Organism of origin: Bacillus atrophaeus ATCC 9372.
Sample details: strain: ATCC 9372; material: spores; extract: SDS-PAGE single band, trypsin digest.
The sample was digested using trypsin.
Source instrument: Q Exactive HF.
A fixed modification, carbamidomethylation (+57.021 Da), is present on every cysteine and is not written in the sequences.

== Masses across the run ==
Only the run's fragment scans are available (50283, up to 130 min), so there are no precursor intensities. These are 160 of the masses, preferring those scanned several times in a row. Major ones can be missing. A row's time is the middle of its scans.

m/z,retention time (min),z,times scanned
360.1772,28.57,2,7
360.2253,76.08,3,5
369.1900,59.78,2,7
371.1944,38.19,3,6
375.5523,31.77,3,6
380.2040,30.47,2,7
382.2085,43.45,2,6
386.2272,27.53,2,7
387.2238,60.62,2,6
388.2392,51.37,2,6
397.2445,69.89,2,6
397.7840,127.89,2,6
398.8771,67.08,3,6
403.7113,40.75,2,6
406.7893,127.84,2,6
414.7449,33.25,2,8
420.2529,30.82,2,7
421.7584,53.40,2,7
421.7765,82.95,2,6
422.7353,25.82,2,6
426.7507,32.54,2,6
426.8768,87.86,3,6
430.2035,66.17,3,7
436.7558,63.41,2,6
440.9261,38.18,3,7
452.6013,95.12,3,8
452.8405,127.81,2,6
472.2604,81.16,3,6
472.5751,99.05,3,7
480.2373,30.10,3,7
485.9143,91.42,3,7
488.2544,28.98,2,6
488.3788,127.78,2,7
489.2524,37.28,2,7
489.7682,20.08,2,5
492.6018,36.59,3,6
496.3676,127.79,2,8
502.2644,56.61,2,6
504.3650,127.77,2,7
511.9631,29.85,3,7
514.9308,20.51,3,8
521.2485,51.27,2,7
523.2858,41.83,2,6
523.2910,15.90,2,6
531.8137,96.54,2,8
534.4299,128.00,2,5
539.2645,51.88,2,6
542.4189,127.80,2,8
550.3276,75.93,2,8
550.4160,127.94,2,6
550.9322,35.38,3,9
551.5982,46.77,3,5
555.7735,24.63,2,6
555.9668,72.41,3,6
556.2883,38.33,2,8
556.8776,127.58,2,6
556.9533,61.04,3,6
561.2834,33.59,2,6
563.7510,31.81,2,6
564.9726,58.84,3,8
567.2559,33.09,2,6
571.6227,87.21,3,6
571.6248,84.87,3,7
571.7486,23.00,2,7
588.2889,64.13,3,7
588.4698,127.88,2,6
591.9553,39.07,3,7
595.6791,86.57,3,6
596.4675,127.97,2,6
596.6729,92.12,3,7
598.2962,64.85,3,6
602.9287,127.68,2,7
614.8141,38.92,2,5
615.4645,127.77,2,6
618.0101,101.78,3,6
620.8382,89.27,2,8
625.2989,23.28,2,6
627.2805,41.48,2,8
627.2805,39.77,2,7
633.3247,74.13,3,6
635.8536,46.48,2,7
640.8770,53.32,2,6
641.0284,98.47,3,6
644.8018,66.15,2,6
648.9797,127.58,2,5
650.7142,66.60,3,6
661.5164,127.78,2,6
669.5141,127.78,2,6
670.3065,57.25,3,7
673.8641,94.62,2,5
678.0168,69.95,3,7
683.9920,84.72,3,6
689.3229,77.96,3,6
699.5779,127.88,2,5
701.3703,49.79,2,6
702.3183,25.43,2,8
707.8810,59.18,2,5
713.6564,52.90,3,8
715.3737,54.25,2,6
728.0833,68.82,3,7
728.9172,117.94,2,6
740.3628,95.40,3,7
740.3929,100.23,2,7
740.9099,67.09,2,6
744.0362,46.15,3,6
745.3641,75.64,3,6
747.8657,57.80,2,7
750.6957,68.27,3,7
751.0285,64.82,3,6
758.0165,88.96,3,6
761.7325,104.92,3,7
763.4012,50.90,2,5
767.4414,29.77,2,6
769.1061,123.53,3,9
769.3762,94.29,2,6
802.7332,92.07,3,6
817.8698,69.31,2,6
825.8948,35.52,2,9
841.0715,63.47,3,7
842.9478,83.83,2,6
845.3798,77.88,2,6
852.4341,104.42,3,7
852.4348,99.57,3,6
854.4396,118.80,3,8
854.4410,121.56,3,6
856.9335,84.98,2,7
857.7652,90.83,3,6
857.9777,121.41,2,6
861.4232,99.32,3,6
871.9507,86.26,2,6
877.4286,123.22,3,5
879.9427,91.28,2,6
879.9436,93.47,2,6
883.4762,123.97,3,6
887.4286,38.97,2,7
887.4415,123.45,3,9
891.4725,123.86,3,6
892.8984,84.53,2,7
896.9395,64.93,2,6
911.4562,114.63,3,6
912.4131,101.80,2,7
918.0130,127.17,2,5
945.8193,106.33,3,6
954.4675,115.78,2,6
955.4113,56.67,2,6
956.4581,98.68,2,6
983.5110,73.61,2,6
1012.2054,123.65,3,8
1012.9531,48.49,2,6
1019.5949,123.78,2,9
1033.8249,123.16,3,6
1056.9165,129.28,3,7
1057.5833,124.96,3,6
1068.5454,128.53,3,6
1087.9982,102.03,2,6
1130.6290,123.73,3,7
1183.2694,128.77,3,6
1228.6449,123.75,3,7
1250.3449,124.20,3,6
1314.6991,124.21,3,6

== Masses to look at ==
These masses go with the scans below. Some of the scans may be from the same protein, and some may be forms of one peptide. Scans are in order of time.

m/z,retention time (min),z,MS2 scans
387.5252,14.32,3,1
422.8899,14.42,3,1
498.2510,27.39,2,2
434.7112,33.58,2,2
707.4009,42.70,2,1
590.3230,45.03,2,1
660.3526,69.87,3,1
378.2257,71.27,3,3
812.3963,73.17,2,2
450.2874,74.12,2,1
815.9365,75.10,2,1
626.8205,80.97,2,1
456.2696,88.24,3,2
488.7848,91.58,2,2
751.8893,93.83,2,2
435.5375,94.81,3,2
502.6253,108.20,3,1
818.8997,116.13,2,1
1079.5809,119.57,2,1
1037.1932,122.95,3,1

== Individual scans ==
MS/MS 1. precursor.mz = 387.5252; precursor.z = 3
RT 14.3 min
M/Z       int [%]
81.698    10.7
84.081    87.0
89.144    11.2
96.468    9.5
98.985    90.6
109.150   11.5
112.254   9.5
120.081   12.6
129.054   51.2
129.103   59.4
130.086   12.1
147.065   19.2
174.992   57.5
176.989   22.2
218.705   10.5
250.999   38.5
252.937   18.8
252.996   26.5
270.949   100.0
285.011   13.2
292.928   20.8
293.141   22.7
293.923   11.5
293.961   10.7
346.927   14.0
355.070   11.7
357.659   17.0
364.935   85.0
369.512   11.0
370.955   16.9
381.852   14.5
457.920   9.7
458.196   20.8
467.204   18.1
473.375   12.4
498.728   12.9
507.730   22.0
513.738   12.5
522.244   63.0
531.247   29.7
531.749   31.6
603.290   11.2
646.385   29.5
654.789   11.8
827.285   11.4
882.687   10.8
What it could be: unknown

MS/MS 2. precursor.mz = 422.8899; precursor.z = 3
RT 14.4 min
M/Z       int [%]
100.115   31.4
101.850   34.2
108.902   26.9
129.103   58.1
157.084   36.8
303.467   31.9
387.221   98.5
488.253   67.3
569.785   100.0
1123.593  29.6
What it could be: {"KYSDLSGGQRR": 0.90}
Source protein: Nod factor export ATP-binding protein I (BATR1942_00940, A0ABM5LTR4)
Fragment assignments: y7++ (387.221), y9++ (488.253), y10++ (569.785)

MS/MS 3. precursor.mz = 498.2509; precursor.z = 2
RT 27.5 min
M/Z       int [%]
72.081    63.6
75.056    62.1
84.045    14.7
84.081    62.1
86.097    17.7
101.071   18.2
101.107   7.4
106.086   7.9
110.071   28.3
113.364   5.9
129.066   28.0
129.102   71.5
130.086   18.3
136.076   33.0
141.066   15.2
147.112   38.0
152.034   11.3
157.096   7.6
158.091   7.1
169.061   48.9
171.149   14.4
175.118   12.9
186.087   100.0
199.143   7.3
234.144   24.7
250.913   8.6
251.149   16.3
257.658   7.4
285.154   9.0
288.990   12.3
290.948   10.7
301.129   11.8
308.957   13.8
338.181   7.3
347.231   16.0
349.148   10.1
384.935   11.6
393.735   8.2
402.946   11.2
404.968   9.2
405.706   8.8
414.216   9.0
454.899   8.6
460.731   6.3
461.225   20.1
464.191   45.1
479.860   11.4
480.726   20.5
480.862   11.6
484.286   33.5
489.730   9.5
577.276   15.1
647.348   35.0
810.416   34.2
What it could be: {"GQYYHLSK": 0.99}
Source protein: Nod factor export ATP-binding protein I (BATR1942_00940, A0ABM5LTR4)
Fragment assignments: immonium Q-NH3 (84.045), immonium K-NH3 (84.081), immonium L/I (86.097), immonium Q (101.071), immonium K (101.107), immonium H (110.071), y1-H2O+ (129.102), y1-NH3+ (130.086), immonium Y (136.076), y1+ (147.112), a2+ (158.091), b2-NH3+ (169.061), b2+ (186.087), y2+ (234.144), internal-HL (251.149), internal-YH (301.129), internal-HLS (338.181), y3+ (347.231), b3+ (349.148), y6++ (405.706), y7-H2O++ (460.731), y7-NH3++ (461.225), internal-YYH (464.191), y4+ (484.286), precursor-NH3++ (489.730), internal-YYHL (577.276), y5+ (647.348), y6+ (810.416)

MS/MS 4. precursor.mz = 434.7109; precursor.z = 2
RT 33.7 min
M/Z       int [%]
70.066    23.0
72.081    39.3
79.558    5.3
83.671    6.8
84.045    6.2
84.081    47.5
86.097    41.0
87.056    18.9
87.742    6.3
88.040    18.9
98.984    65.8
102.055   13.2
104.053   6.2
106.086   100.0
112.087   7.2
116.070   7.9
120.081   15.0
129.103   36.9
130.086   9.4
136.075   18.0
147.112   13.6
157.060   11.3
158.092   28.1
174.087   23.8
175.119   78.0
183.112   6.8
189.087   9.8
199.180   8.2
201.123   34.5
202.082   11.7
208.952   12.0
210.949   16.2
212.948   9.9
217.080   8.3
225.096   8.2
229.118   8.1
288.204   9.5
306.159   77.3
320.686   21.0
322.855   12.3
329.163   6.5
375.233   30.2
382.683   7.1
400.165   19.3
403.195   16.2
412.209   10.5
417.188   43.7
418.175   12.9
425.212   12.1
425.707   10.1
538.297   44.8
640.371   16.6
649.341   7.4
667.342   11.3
What it could be: {"NSEYSLR": 0.99}
Source protein: Nod factor export ATP-binding protein I (BATR1942_00940, A0ABM5LTR4)
Fragment assignments: immonium E-H2O (84.045), immonium L/I (86.097), a1+ (87.056), immonium E (102.055), immonium R-NH3 (112.087), immonium Y (136.075), y1-NH3+ (158.092), a2+ (174.087), y1+ (175.119), b2+ (202.082), y2+ (288.204), y3+ (375.233), precursor-H2O++ (425.707), y4+ (538.297), y5+ (667.342)

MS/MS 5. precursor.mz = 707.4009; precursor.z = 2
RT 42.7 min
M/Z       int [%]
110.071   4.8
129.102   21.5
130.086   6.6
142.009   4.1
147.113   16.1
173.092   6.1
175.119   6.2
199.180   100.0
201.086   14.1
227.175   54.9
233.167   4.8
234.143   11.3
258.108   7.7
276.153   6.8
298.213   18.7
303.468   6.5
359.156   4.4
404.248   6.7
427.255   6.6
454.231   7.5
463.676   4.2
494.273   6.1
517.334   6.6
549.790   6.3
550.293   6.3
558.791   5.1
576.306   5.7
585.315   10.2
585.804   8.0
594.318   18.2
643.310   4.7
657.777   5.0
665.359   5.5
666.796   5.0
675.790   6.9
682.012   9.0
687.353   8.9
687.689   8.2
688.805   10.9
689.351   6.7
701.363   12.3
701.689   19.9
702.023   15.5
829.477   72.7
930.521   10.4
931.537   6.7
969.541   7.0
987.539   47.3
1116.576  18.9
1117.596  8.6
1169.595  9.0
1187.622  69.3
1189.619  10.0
What it could be: {"LIAEGTPSQLKEK": 0.99}
Source protein: Nod factor export ATP-binding protein I (BATR1942_00940, A0ABM5LTR4)
Fragment assignments: y1-H2O+ (129.102), y1-NH3+ (130.086), y1+ (147.113), internal-AE-CO (173.092), a2+ (199.180), internal-AE (201.086), b2+ (227.175), internal-AEG (258.108), y2+ (276.153), b3+ (298.213), internal-AEGT (359.156), y3+ (404.248), b4+ (427.255), y9++ (494.273), y4+ (517.334), y10-H2O++ (549.790), y10-NH3++ (550.293), y10++ (558.791), b6+ (585.315), y11-NH3++ (585.804), y11++ (594.318), y7+ (829.477), y8+ (930.521), y9-H2O+ (969.541), y9+ (987.539), y10+ (1116.576), y11-H2O+ (1169.595), y11+ (1187.622)

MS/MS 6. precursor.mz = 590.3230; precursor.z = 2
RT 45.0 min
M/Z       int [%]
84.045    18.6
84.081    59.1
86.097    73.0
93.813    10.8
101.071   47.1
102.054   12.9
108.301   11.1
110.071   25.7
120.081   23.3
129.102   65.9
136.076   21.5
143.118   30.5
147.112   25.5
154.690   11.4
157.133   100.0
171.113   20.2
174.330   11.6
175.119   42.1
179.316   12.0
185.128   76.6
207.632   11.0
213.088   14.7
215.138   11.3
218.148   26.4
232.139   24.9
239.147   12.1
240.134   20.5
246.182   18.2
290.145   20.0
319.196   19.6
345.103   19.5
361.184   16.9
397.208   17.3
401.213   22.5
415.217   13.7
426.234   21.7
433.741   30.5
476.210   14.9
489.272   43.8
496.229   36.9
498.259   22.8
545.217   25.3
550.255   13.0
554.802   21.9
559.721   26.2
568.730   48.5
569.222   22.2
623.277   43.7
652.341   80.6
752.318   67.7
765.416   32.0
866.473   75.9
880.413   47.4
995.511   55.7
What it could be: {"ALETLYKEGR": 0.99}
Source protein: 2,5-diketo-D-gluconic acid reductase (BATR1942_12310, A0ABM5LZU6)
Fragment assignments: immonium E-H2O (84.045), immonium K-NH3 (84.081), immonium L/I (86.097), immonium E (102.054), immonium Y (136.076), a2+ (157.133), y1+ (175.119), b2+ (185.128), internal-TL (215.138), y2+ (232.139), y3+ (361.184), b4-H2O+ (397.208), b4+ (415.217), y7++ (433.741), y4+ (489.272), y8++ (498.259), y9++ (554.802), y5+ (652.341), y6+ (765.416), y7+ (866.473), y8+ (995.511)

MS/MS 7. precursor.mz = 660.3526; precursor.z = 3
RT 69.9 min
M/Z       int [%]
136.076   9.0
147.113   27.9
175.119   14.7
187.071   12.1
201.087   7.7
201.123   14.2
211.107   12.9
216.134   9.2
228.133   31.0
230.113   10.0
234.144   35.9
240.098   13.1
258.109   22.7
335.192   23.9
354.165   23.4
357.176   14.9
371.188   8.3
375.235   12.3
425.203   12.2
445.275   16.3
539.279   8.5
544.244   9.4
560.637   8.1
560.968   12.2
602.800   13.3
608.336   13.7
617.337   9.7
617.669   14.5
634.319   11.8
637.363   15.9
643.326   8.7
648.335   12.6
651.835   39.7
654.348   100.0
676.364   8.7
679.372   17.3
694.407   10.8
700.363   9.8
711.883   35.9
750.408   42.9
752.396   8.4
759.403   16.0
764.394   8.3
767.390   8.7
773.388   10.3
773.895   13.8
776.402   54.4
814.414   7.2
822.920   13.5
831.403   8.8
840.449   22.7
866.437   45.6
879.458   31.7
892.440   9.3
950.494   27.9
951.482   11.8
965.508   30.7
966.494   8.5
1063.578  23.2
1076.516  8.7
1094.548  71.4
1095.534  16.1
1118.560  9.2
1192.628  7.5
What it could be: {"EGLKEAGISREDLFVTSK": 0.99}
Source protein: 2,5-diketo-D-gluconic acid reductase (BATR1942_12310, A0ABM5LZU6)
Fragment assignments: y1+ (147.113), b2+ (187.071), y2-H2O+ (216.134), y2+ (234.144), y3+ (335.192), b5-H2O+ (539.279), y15+++ (560.637), y15+++ M+1 (560.968), y17+++ (617.337), y17+++ M+1 (617.669), b12-H2O++ (634.319), b12++ (643.326), precursor-H2O+++ (654.348), y12++ (676.364), y6+ (694.407), y13++ (711.883), b14-H2O++ (764.394), y14-H2O++ (767.390), b14++ (773.388), b14++ M+1 (773.895), y14++ (776.402), b15-NH3++ (814.414), b15++ (822.920), y15++ (840.449)
Apparently also in the isolation window: QELAEAAYGQLK, 2+, precursor 660.84. Ions: b2+ (258.109), y4+ (445.275), y5+ (608.336), y6+ (679.372), y7+ (750.408), y8+ (879.458), y9+ (950.494), y10+ (1063.578)

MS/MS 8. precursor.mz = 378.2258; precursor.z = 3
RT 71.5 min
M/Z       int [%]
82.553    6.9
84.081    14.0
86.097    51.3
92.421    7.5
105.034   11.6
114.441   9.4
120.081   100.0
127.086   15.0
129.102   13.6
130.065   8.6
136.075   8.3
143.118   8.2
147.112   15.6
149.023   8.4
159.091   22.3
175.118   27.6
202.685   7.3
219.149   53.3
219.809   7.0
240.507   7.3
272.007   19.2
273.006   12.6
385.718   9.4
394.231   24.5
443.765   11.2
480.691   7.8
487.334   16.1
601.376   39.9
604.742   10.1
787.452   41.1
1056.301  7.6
What it could be: {"VFVWNAIKR": 0.99}
Source protein: Nod factor export ATP-binding protein I (BATR1942_00940, A0ABM5LTR4)
Fragment assignments: immonium K-NH3 (84.081), immonium L/I (86.097), immonium F (120.081), immonium W (159.091), y1+ (175.118), a2+ (219.149), y6-NH3++ (385.718), y6++ (394.231), y7++ (443.765), y4+ (487.334), y5+ (601.376), y6+ (787.452)

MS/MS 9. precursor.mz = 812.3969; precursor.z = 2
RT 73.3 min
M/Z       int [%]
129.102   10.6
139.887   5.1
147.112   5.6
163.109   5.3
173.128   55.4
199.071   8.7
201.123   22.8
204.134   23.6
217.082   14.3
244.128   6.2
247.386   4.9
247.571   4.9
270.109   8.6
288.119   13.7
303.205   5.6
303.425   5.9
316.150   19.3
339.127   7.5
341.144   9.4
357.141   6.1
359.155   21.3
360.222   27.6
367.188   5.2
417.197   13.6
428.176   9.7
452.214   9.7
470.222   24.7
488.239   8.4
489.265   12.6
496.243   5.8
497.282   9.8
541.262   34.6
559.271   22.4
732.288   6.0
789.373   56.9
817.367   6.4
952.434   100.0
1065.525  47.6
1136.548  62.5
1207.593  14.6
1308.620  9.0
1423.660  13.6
What it could be: {"SIDTAAIYGNEEGVGK": 0.99}
Source protein: 2,5-diketo-D-gluconic acid reductase (BATR1942_12310, A0ABM5LZU6)
Fragment assignments: y1-H2O+ (129.102), y1+ (147.112), a2+ (173.128), internal-DT-H2O (199.071), b2+ (201.123), y2+ (204.134), internal-DT (217.082), internal-TAA (244.128), internal-DTA-H2O (270.109), internal-DTA (288.119), y3+ (303.205), b3+ (316.150), internal-DTAA (359.155), y4+ (360.222), b4+ (417.197), b5-H2O+ (470.222), b5+ (488.239), y5+ (489.265), b6-H2O+ (541.262), b6+ (559.271), y8+ (789.373), y9+ (952.434), y10+ (1065.525), y11+ (1136.548), y12+ (1207.593), y14+ (1423.660)

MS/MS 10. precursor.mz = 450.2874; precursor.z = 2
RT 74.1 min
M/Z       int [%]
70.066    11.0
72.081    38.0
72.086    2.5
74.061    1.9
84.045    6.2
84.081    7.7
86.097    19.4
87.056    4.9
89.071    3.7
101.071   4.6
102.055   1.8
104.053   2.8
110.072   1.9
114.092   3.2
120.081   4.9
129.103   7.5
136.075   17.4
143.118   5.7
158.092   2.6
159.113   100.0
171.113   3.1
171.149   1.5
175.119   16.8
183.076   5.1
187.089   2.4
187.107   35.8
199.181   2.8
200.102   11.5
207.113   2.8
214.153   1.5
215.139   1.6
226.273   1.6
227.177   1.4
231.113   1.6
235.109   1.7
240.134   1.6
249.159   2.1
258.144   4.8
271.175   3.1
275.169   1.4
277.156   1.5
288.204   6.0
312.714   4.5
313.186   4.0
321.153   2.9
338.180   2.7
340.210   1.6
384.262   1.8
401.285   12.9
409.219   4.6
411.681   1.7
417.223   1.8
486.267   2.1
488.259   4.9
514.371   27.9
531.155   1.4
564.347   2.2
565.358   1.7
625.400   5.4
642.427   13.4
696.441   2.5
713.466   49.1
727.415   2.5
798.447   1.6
What it could be: {"SVAQIILR": 0.99}
Source protein: 2,5-diketo-D-gluconic acid reductase (BATR1942_12310, A0ABM5LZU6)
Fragment assignments: immonium V (72.081), immonium Q-NH3 (84.045), immonium L/I (86.097), immonium Q (101.071), internal-VA-CO (143.118), y1-NH3+ (158.092), a2+ (159.113), internal-VA (171.113), y1+ (175.119), b2+ (187.107), internal-II-CO (199.181), internal-AQ (200.102), internal-II (227.177), b3-H2O+ (240.134), b3+ (258.144), y2-NH3+ (271.175), y2+ (288.204), internal-AQI (313.186), y3-NH3+ (384.262), y3+ (401.285), y4+ (514.371), y5-NH3+ (625.400), y5+ (642.427), y6-NH3+ (696.441), y6+ (713.466)

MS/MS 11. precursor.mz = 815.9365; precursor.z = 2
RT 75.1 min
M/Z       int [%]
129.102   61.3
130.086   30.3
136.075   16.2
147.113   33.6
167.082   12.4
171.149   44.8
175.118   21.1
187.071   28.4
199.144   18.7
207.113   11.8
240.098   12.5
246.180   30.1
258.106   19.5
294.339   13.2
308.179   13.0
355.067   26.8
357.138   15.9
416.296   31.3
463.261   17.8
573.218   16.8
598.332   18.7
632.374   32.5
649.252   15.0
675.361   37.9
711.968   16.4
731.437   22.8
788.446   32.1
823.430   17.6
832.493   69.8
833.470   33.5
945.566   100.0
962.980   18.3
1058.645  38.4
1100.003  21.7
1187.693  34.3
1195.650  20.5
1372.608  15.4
What it could be: {"GEEQEIITVTDLRK": 0.99}
Source protein: Nod factor export ATP-binding protein I (BATR1942_00940, A0ABM5LTR4)
Fragment assignments: y1-H2O+ (129.102), y1-NH3+ (130.086), y1+ (147.113), b2+ (187.071), internal-EQ-H2O (240.098), internal-EQ (258.106), y3+ (416.296), b5+ (573.218), y5+ (632.374), y6+ (731.437), y7+ (832.493), y8+ (945.566), y9+ (1058.645), y10+ (1187.693)

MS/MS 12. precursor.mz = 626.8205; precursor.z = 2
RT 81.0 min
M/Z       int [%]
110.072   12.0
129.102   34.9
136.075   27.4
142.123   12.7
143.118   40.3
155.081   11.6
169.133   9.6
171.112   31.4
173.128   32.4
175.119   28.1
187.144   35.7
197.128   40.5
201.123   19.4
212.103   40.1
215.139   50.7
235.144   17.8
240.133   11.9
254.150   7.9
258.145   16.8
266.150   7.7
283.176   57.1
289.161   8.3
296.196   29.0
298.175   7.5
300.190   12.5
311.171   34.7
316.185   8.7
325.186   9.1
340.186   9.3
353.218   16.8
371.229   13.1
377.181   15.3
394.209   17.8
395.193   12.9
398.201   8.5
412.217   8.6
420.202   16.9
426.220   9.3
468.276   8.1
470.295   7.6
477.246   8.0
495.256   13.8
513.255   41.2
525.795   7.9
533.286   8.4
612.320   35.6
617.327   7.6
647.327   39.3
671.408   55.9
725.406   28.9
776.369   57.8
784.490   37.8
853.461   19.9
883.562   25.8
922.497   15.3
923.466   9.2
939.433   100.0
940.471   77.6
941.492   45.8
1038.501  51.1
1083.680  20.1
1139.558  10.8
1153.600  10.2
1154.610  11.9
What it could be: {"LTVYENIMNR": 0.99}
Source protein: Nod factor export ATP-binding protein I (BATR1942_00940, A0ABM5LTR4)
Fragment assignments: immonium Y (136.075), y1+ (175.119), a2+ (187.144), b2-H2O+ (197.128), b2+ (215.139), y2+ (289.161), b3-H2O+ (296.196), y3+ (420.202), y4+ (533.286), y5+ (647.327), y6+ (776.369), y7+ (939.433), y8+ (1038.501), y9+ (1139.558)
Apparently also in the isolation window: AVSLVLPELKGK, 2+, precursor 627.40. Ions: b2+ (171.112), b3+ (258.145), b4+ (371.229), b5+ (470.295), y6+ (671.408), y7+ (784.490), y8+ (883.562), y10+ (1083.680)

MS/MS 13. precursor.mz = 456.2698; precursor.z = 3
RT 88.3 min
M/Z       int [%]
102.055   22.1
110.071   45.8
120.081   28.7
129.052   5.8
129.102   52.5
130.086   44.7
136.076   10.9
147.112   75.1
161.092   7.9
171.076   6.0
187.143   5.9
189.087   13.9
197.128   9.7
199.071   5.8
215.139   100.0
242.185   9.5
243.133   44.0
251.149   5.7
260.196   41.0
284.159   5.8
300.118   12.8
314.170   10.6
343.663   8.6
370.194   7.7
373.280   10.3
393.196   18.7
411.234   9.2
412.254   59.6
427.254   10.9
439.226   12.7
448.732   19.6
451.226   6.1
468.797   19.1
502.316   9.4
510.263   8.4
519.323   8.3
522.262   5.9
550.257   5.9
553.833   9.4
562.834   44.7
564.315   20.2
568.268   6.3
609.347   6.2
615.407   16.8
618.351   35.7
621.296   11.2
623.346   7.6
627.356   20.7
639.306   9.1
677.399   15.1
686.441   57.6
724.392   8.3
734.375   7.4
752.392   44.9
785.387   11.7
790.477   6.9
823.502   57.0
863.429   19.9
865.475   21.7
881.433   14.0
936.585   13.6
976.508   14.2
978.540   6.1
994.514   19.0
What it could be: {"LESTLHALEILK": 0.99}
Source protein: Nod factor export ATP-binding protein I (BATR1942_00940, A0ABM5LTR4)
Fragment assignments: immonium E (102.055), immonium H (110.071), y1-H2O+ (129.102), y1-NH3+ (130.086), y1+ (147.112), internal-ST-CO (161.092), internal-ST-H2O (171.076), y3++ (187.143), internal-ST (189.087), a2+ (215.139), y2-H2O+ (242.185), b2+ (243.133), internal-LH (251.149), y2+ (260.196), internal-ALE (314.170), y3+ (373.280), y7++ (412.254), internal-ALEI (427.254), internal-STLH (439.226), internal-HALE (451.226), y8++ (468.797), y9++ (519.323), y10-H2O++ (553.833), y10++ (562.834), y5+ (615.407), y11-H2O++ (618.351), y11++ (627.356), y6+ (686.441), a7+ (724.392), b7-H2O+ (734.375), b7+ (752.392), y7+ (823.502), b8+ (865.475), y8+ (936.585), b9-H2O+ (976.508), b9+ (994.514)

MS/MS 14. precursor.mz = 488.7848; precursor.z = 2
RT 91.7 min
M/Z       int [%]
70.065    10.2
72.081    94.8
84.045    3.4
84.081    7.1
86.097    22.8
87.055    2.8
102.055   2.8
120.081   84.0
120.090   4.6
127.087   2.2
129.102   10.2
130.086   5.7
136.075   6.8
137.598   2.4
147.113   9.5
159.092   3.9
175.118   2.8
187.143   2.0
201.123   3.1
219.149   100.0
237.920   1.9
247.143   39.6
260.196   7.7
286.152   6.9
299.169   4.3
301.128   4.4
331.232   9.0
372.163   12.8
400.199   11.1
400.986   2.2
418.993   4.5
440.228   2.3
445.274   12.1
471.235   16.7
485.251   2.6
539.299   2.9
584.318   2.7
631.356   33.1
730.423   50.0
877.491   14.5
Compared with scan 8, this peptide measures about 156.10 Da lighter. Moved by the same mass: scan 8's y4+ to 331.232 (y3+ here), y5+ to 445.274 (y4+ here), y6+ to 631.356 (y5+ here).
What it could be: {"VFVWNAIK": 0.99}
Source protein: Nod factor export ATP-binding protein I (BATR1942_00940, A0ABM5LTR4)
Fragment assignments: immonium V (72.081), immonium K-NH3 (84.081), immonium L/I (86.097), immonium N (87.055), immonium F (120.081), y1-H2O+ (129.102), y1-NH3+ (130.086), y1+ (147.113), immonium W (159.092), a2+ (219.149), b2+ (247.143), y2+ (260.196), internal-VW (286.152), internal-NAI (299.169), internal-WN (301.128), y3+ (331.232), internal-WNA (372.163), internal-VWN (400.199), y4+ (445.274), internal-VWNA (471.235), internal-WNAI (485.251), y5+ (631.356), y6+ (730.423), y7+ (877.491)

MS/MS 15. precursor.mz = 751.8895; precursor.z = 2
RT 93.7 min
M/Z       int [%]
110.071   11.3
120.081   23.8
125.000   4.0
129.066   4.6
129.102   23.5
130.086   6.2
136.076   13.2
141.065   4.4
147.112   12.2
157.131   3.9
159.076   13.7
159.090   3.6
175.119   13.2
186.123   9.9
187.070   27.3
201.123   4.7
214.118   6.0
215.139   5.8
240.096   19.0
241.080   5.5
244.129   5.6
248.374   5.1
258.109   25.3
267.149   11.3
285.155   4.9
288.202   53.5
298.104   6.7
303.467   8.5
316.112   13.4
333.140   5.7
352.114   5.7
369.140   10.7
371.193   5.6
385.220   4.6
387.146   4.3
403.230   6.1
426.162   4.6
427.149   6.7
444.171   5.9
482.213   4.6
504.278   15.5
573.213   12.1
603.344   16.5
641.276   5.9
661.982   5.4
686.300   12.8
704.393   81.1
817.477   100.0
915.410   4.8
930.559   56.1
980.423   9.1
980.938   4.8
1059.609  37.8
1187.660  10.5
Compared with scan 11, this peptide measures about 128.09 Da lighter. Shared peaks include that scan's b2+ and b5+. Moved by the same mass: that scan's y3+ to 288.202 (y2+ here), y5+ to 504.278 (y4+ here), y6+ to 603.344 (y5+ here), y7+ to 704.393 (y6+ here), y8+ to 817.477 (y7+ here).
What it could be: {"GEEQEIITVTDLR": 0.99}
Source protein: Nod factor export ATP-binding protein I (BATR1942_00940, A0ABM5LTR4)
Fragment assignments: a2+ (159.076), y1+ (175.119), b2+ (187.070), internal-TV (201.123), internal-IT (215.139), internal-EQ-H2O (240.096), internal-EQ (258.109), y2+ (288.202), b3-H2O+ (298.104), b3+ (316.112), internal-QEI (371.193), y3-H2O+ (385.220), y3+ (403.230), b4-H2O+ (426.162), b4-NH3+ (427.149), b4+ (444.171), y4+ (504.278), b5+ (573.213), y5+ (603.344), b6+ (686.300), y6+ (704.393), y7+ (817.477), y8+ (930.559), y9+ (1059.609), y10+ (1187.660)

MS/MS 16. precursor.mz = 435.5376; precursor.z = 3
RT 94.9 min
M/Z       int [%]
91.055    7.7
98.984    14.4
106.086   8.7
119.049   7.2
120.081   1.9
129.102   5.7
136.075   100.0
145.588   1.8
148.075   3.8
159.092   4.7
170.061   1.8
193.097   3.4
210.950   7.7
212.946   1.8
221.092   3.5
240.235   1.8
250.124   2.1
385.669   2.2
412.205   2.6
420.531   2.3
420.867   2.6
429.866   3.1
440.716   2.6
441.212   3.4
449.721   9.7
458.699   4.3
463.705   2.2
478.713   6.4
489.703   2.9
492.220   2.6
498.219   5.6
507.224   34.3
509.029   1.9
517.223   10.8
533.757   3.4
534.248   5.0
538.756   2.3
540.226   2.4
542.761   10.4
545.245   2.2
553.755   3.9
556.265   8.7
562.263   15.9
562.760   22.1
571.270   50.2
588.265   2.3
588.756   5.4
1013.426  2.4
What it could be: unknown

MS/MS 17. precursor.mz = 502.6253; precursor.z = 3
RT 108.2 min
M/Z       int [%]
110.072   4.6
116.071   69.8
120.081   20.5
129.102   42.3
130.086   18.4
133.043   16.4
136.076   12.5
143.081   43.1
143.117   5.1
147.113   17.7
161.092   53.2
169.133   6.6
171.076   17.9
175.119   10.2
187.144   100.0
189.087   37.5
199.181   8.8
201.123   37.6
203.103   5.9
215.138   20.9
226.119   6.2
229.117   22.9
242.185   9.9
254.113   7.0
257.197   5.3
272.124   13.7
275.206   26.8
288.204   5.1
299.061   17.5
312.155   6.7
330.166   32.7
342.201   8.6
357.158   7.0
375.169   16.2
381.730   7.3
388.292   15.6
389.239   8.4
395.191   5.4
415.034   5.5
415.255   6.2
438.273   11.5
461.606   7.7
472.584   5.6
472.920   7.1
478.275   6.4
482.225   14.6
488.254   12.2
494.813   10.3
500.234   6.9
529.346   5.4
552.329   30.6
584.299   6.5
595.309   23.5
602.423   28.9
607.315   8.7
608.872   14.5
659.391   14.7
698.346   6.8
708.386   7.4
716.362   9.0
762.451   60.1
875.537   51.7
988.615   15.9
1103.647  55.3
What it could be: {"STTIDILCTLIKK": 0.99}
Source protein: Nod factor export ATP-binding protein I (BATR1942_00940, A0ABM5LTR4)
Fragment assignments: y1-H2O+ (129.102), y1-NH3+ (130.086), immonium C(cam) (133.043), y1+ (147.113), a2+ (161.092), b2-H2O+ (171.076), internal-TI-CO (187.144), b2+ (189.087), internal-ID-CO (201.123), internal-TT (203.103), internal-TI (215.138), internal-ID (229.117), internal-IK (242.185), y2-H2O+ (257.197), b3-H2O+ (272.124), y2+ (275.206), internal-TID-H2O (312.155), internal-TID (330.166), internal-IDI (342.201), internal-LCT-H2O (357.158), internal-LCT (375.169), y6++ (381.730), y3+ (388.292), y7++ (438.273), internal-ILCT (488.254), y8++ (494.813), b5-H2O+ (500.234), y9++ (552.329), y5+ (602.423), y10++ (608.872), y11++ (659.391), y6+ (762.451), y7+ (875.537), y8+ (988.615), y9+ (1103.647)

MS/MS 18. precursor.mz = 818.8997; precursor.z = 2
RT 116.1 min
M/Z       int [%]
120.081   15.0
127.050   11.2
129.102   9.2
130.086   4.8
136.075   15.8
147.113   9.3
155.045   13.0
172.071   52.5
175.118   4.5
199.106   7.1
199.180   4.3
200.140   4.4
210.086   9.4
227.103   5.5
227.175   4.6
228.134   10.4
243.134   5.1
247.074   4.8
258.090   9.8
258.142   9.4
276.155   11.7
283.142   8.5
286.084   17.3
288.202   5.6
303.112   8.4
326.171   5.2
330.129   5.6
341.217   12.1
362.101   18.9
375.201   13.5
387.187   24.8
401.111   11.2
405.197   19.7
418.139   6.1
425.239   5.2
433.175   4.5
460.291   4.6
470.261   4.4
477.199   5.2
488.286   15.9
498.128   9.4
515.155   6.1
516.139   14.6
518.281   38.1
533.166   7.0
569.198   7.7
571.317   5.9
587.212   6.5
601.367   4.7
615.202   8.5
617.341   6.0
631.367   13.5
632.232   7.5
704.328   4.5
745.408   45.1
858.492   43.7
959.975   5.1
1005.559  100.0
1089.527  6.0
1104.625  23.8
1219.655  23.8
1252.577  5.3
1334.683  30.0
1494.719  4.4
What it could be: {"GNMDDVFINIIEEK": 0.99}
Source protein: Nod factor export ATP-binding protein I (BATR1942_00940, A0ABM5LTR4)
Fragment assignments: immonium F (120.081), y1-H2O+ (129.102), y1-NH3+ (130.086), y1+ (147.113), b2-NH3+ (155.045), b2+ (172.071), internal-II-CO (199.180), internal-IN-CO (200.140), internal-II (227.175), internal-IN (228.134), internal-IE (243.134), internal-MD (247.074), y2-H2O+ (258.142), y2+ (276.155), b3-NH3+ (286.084), b3+ (303.112), internal-DDV (330.129), internal-INI (341.217), internal-MDD (362.101), internal-FIN (375.201), y3-H2O+ (387.187), b4-NH3+ (401.111), y3+ (405.197), b4+ (418.139), internal-NIIE (470.261), internal-DDVF (477.199), internal-FINI (488.286), b5-H2O+ (515.155), b5-NH3+ (516.139), y4+ (518.281), b5+ (533.166), b6-NH3+ (615.202), y5+ (631.367), b6+ (632.232), y6+ (745.408), y7+ (858.492), y8+ (1005.559), y9+ (1104.625), y10+ (1219.655), y11+ (1334.683)

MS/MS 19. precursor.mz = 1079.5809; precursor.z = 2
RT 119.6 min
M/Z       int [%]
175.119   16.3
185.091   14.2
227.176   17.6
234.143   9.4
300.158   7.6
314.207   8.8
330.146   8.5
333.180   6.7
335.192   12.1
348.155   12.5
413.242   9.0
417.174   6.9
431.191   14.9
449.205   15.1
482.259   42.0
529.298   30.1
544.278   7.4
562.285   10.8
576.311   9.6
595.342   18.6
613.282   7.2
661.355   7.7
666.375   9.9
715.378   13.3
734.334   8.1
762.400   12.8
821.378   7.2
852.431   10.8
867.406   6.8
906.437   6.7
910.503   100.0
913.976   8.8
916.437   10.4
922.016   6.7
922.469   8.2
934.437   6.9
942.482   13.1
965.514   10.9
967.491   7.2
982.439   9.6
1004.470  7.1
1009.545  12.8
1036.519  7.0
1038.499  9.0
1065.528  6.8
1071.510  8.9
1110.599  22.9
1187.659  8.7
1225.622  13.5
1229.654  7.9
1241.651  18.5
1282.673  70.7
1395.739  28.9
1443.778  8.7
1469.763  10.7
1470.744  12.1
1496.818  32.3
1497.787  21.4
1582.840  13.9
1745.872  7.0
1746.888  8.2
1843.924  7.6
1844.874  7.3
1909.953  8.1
What it could be: {"LGLEYLDLYLIHWPVEGK": 0.95}
Source protein: 2,5-diketo-D-gluconic acid reductase (BATR1942_12310, A0ABM5LZU6)
Fragment assignments: y3+ (333.180), b4+ (413.242), y5+ (529.298), b5+ (576.311), y6+ (715.378), y7+ (852.431), y8+ (965.514), y10+ (1241.651), b12+ (1443.778), y12+ (1469.763), y13+ (1582.840)
Apparently also in the isolation window: LLSPSYTLGDTVPFAIFTSK, 2+, precursor 1079.08. Ions: b2+ (227.176), y2+ (234.143), b3+ (314.207), y3+ (335.192), y4+ (482.259), y5+ (595.342), b6+ (661.355), y6+ (666.375), b7+ (762.400), y8+ (910.503), y13+ (1395.739), y16+ (1746.888)

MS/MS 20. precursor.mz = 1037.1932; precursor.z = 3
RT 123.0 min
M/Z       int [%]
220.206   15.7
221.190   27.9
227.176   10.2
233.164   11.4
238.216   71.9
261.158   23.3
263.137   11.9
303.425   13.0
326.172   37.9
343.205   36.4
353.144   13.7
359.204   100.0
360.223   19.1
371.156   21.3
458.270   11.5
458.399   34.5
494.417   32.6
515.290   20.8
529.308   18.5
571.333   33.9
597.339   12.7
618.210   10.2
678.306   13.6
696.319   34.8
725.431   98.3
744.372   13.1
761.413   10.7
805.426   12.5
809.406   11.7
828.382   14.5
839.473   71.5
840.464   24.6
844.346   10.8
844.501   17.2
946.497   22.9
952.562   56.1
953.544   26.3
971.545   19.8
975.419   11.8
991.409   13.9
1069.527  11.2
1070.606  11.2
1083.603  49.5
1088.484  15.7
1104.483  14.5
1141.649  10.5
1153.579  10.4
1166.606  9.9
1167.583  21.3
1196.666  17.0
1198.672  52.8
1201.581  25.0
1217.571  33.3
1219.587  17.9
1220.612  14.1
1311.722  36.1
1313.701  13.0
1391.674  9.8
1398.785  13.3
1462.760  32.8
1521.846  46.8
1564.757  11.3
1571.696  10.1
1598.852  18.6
What it could be: no confident match

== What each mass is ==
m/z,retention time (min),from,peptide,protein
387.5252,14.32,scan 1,unknown,-
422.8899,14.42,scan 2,KYSDLSGGQRR,Nod factor export ATP-binding protein I (A0ABM5LTR4)
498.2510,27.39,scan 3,GQYYHLSK,Nod factor export ATP-binding protein I (A0ABM5LTR4)
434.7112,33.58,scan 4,NSEYSLR,Nod factor export ATP-binding protein I (A0ABM5LTR4)
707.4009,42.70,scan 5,LIAEGTPSQLKEK,Nod factor export ATP-binding protein I (A0ABM5LTR4)
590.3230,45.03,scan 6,ALETLYKEGR,"2,5-diketo-D-gluconic acid reductase (A0ABM5LZU6)"
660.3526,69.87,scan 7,EGLKEAGISREDLFVTSK,"2,5-diketo-D-gluconic acid reductase (A0ABM5LZU6)"
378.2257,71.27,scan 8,VFVWNAIKR,Nod factor export ATP-binding protein I (A0ABM5LTR4)
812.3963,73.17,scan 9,SIDTAAIYGNEEGVGK,"2,5-diketo-D-gluconic acid reductase (A0ABM5LZU6)"
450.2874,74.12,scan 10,SVAQIILR,"2,5-diketo-D-gluconic acid reductase (A0ABM5LZU6)"
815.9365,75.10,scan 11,GEEQEIITVTDLRK,Nod factor export ATP-binding protein I (A0ABM5LTR4)
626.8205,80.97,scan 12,LTVYENIMNR,Nod factor export ATP-binding protein I (A0ABM5LTR4)
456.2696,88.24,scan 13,LESTLHALEILK,Nod factor export ATP-binding protein I (A0ABM5LTR4)
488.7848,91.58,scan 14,VFVWNAIK,Nod factor export ATP-binding protein I (A0ABM5LTR4)
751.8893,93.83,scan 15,GEEQEIITVTDLR,Nod factor export ATP-binding protein I (A0ABM5LTR4)
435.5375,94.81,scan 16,unknown,-
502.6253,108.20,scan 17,STTIDILCTLIKK,Nod factor export ATP-binding protein I (A0ABM5LTR4)
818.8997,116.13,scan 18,GNMDDVFINIIEEK,Nod factor export ATP-binding protein I (A0ABM5LTR4)
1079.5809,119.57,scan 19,LGLEYLDLYLIHWPVEGK,"2,5-diketo-D-gluconic acid reductase (A0ABM5LZU6)"
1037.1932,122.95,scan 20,unknown,-

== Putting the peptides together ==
- Scans 2, 3, 4, 5, 8, 11, 12, 13, 14, 15, 17 and 18: 12 peptides of Nod factor export ATP-binding protein I (BATR1942_00940, A0ABM5LTR4). These scans cover residues 2-15, 47-59, 97-114, 137-147, 177-185, 218-230, 261-279 and 293-306 of its 318 residues.
- Scans 6, 7, 9, 10 and 19: 5 peptides of 2,5-diketo-D-gluconic acid reductase (BATR1942_12310, A0ABM5LZU6). These scans cover residues 47-62, 66-83, 105-122, 129-138 and 217-224 of its 280 residues.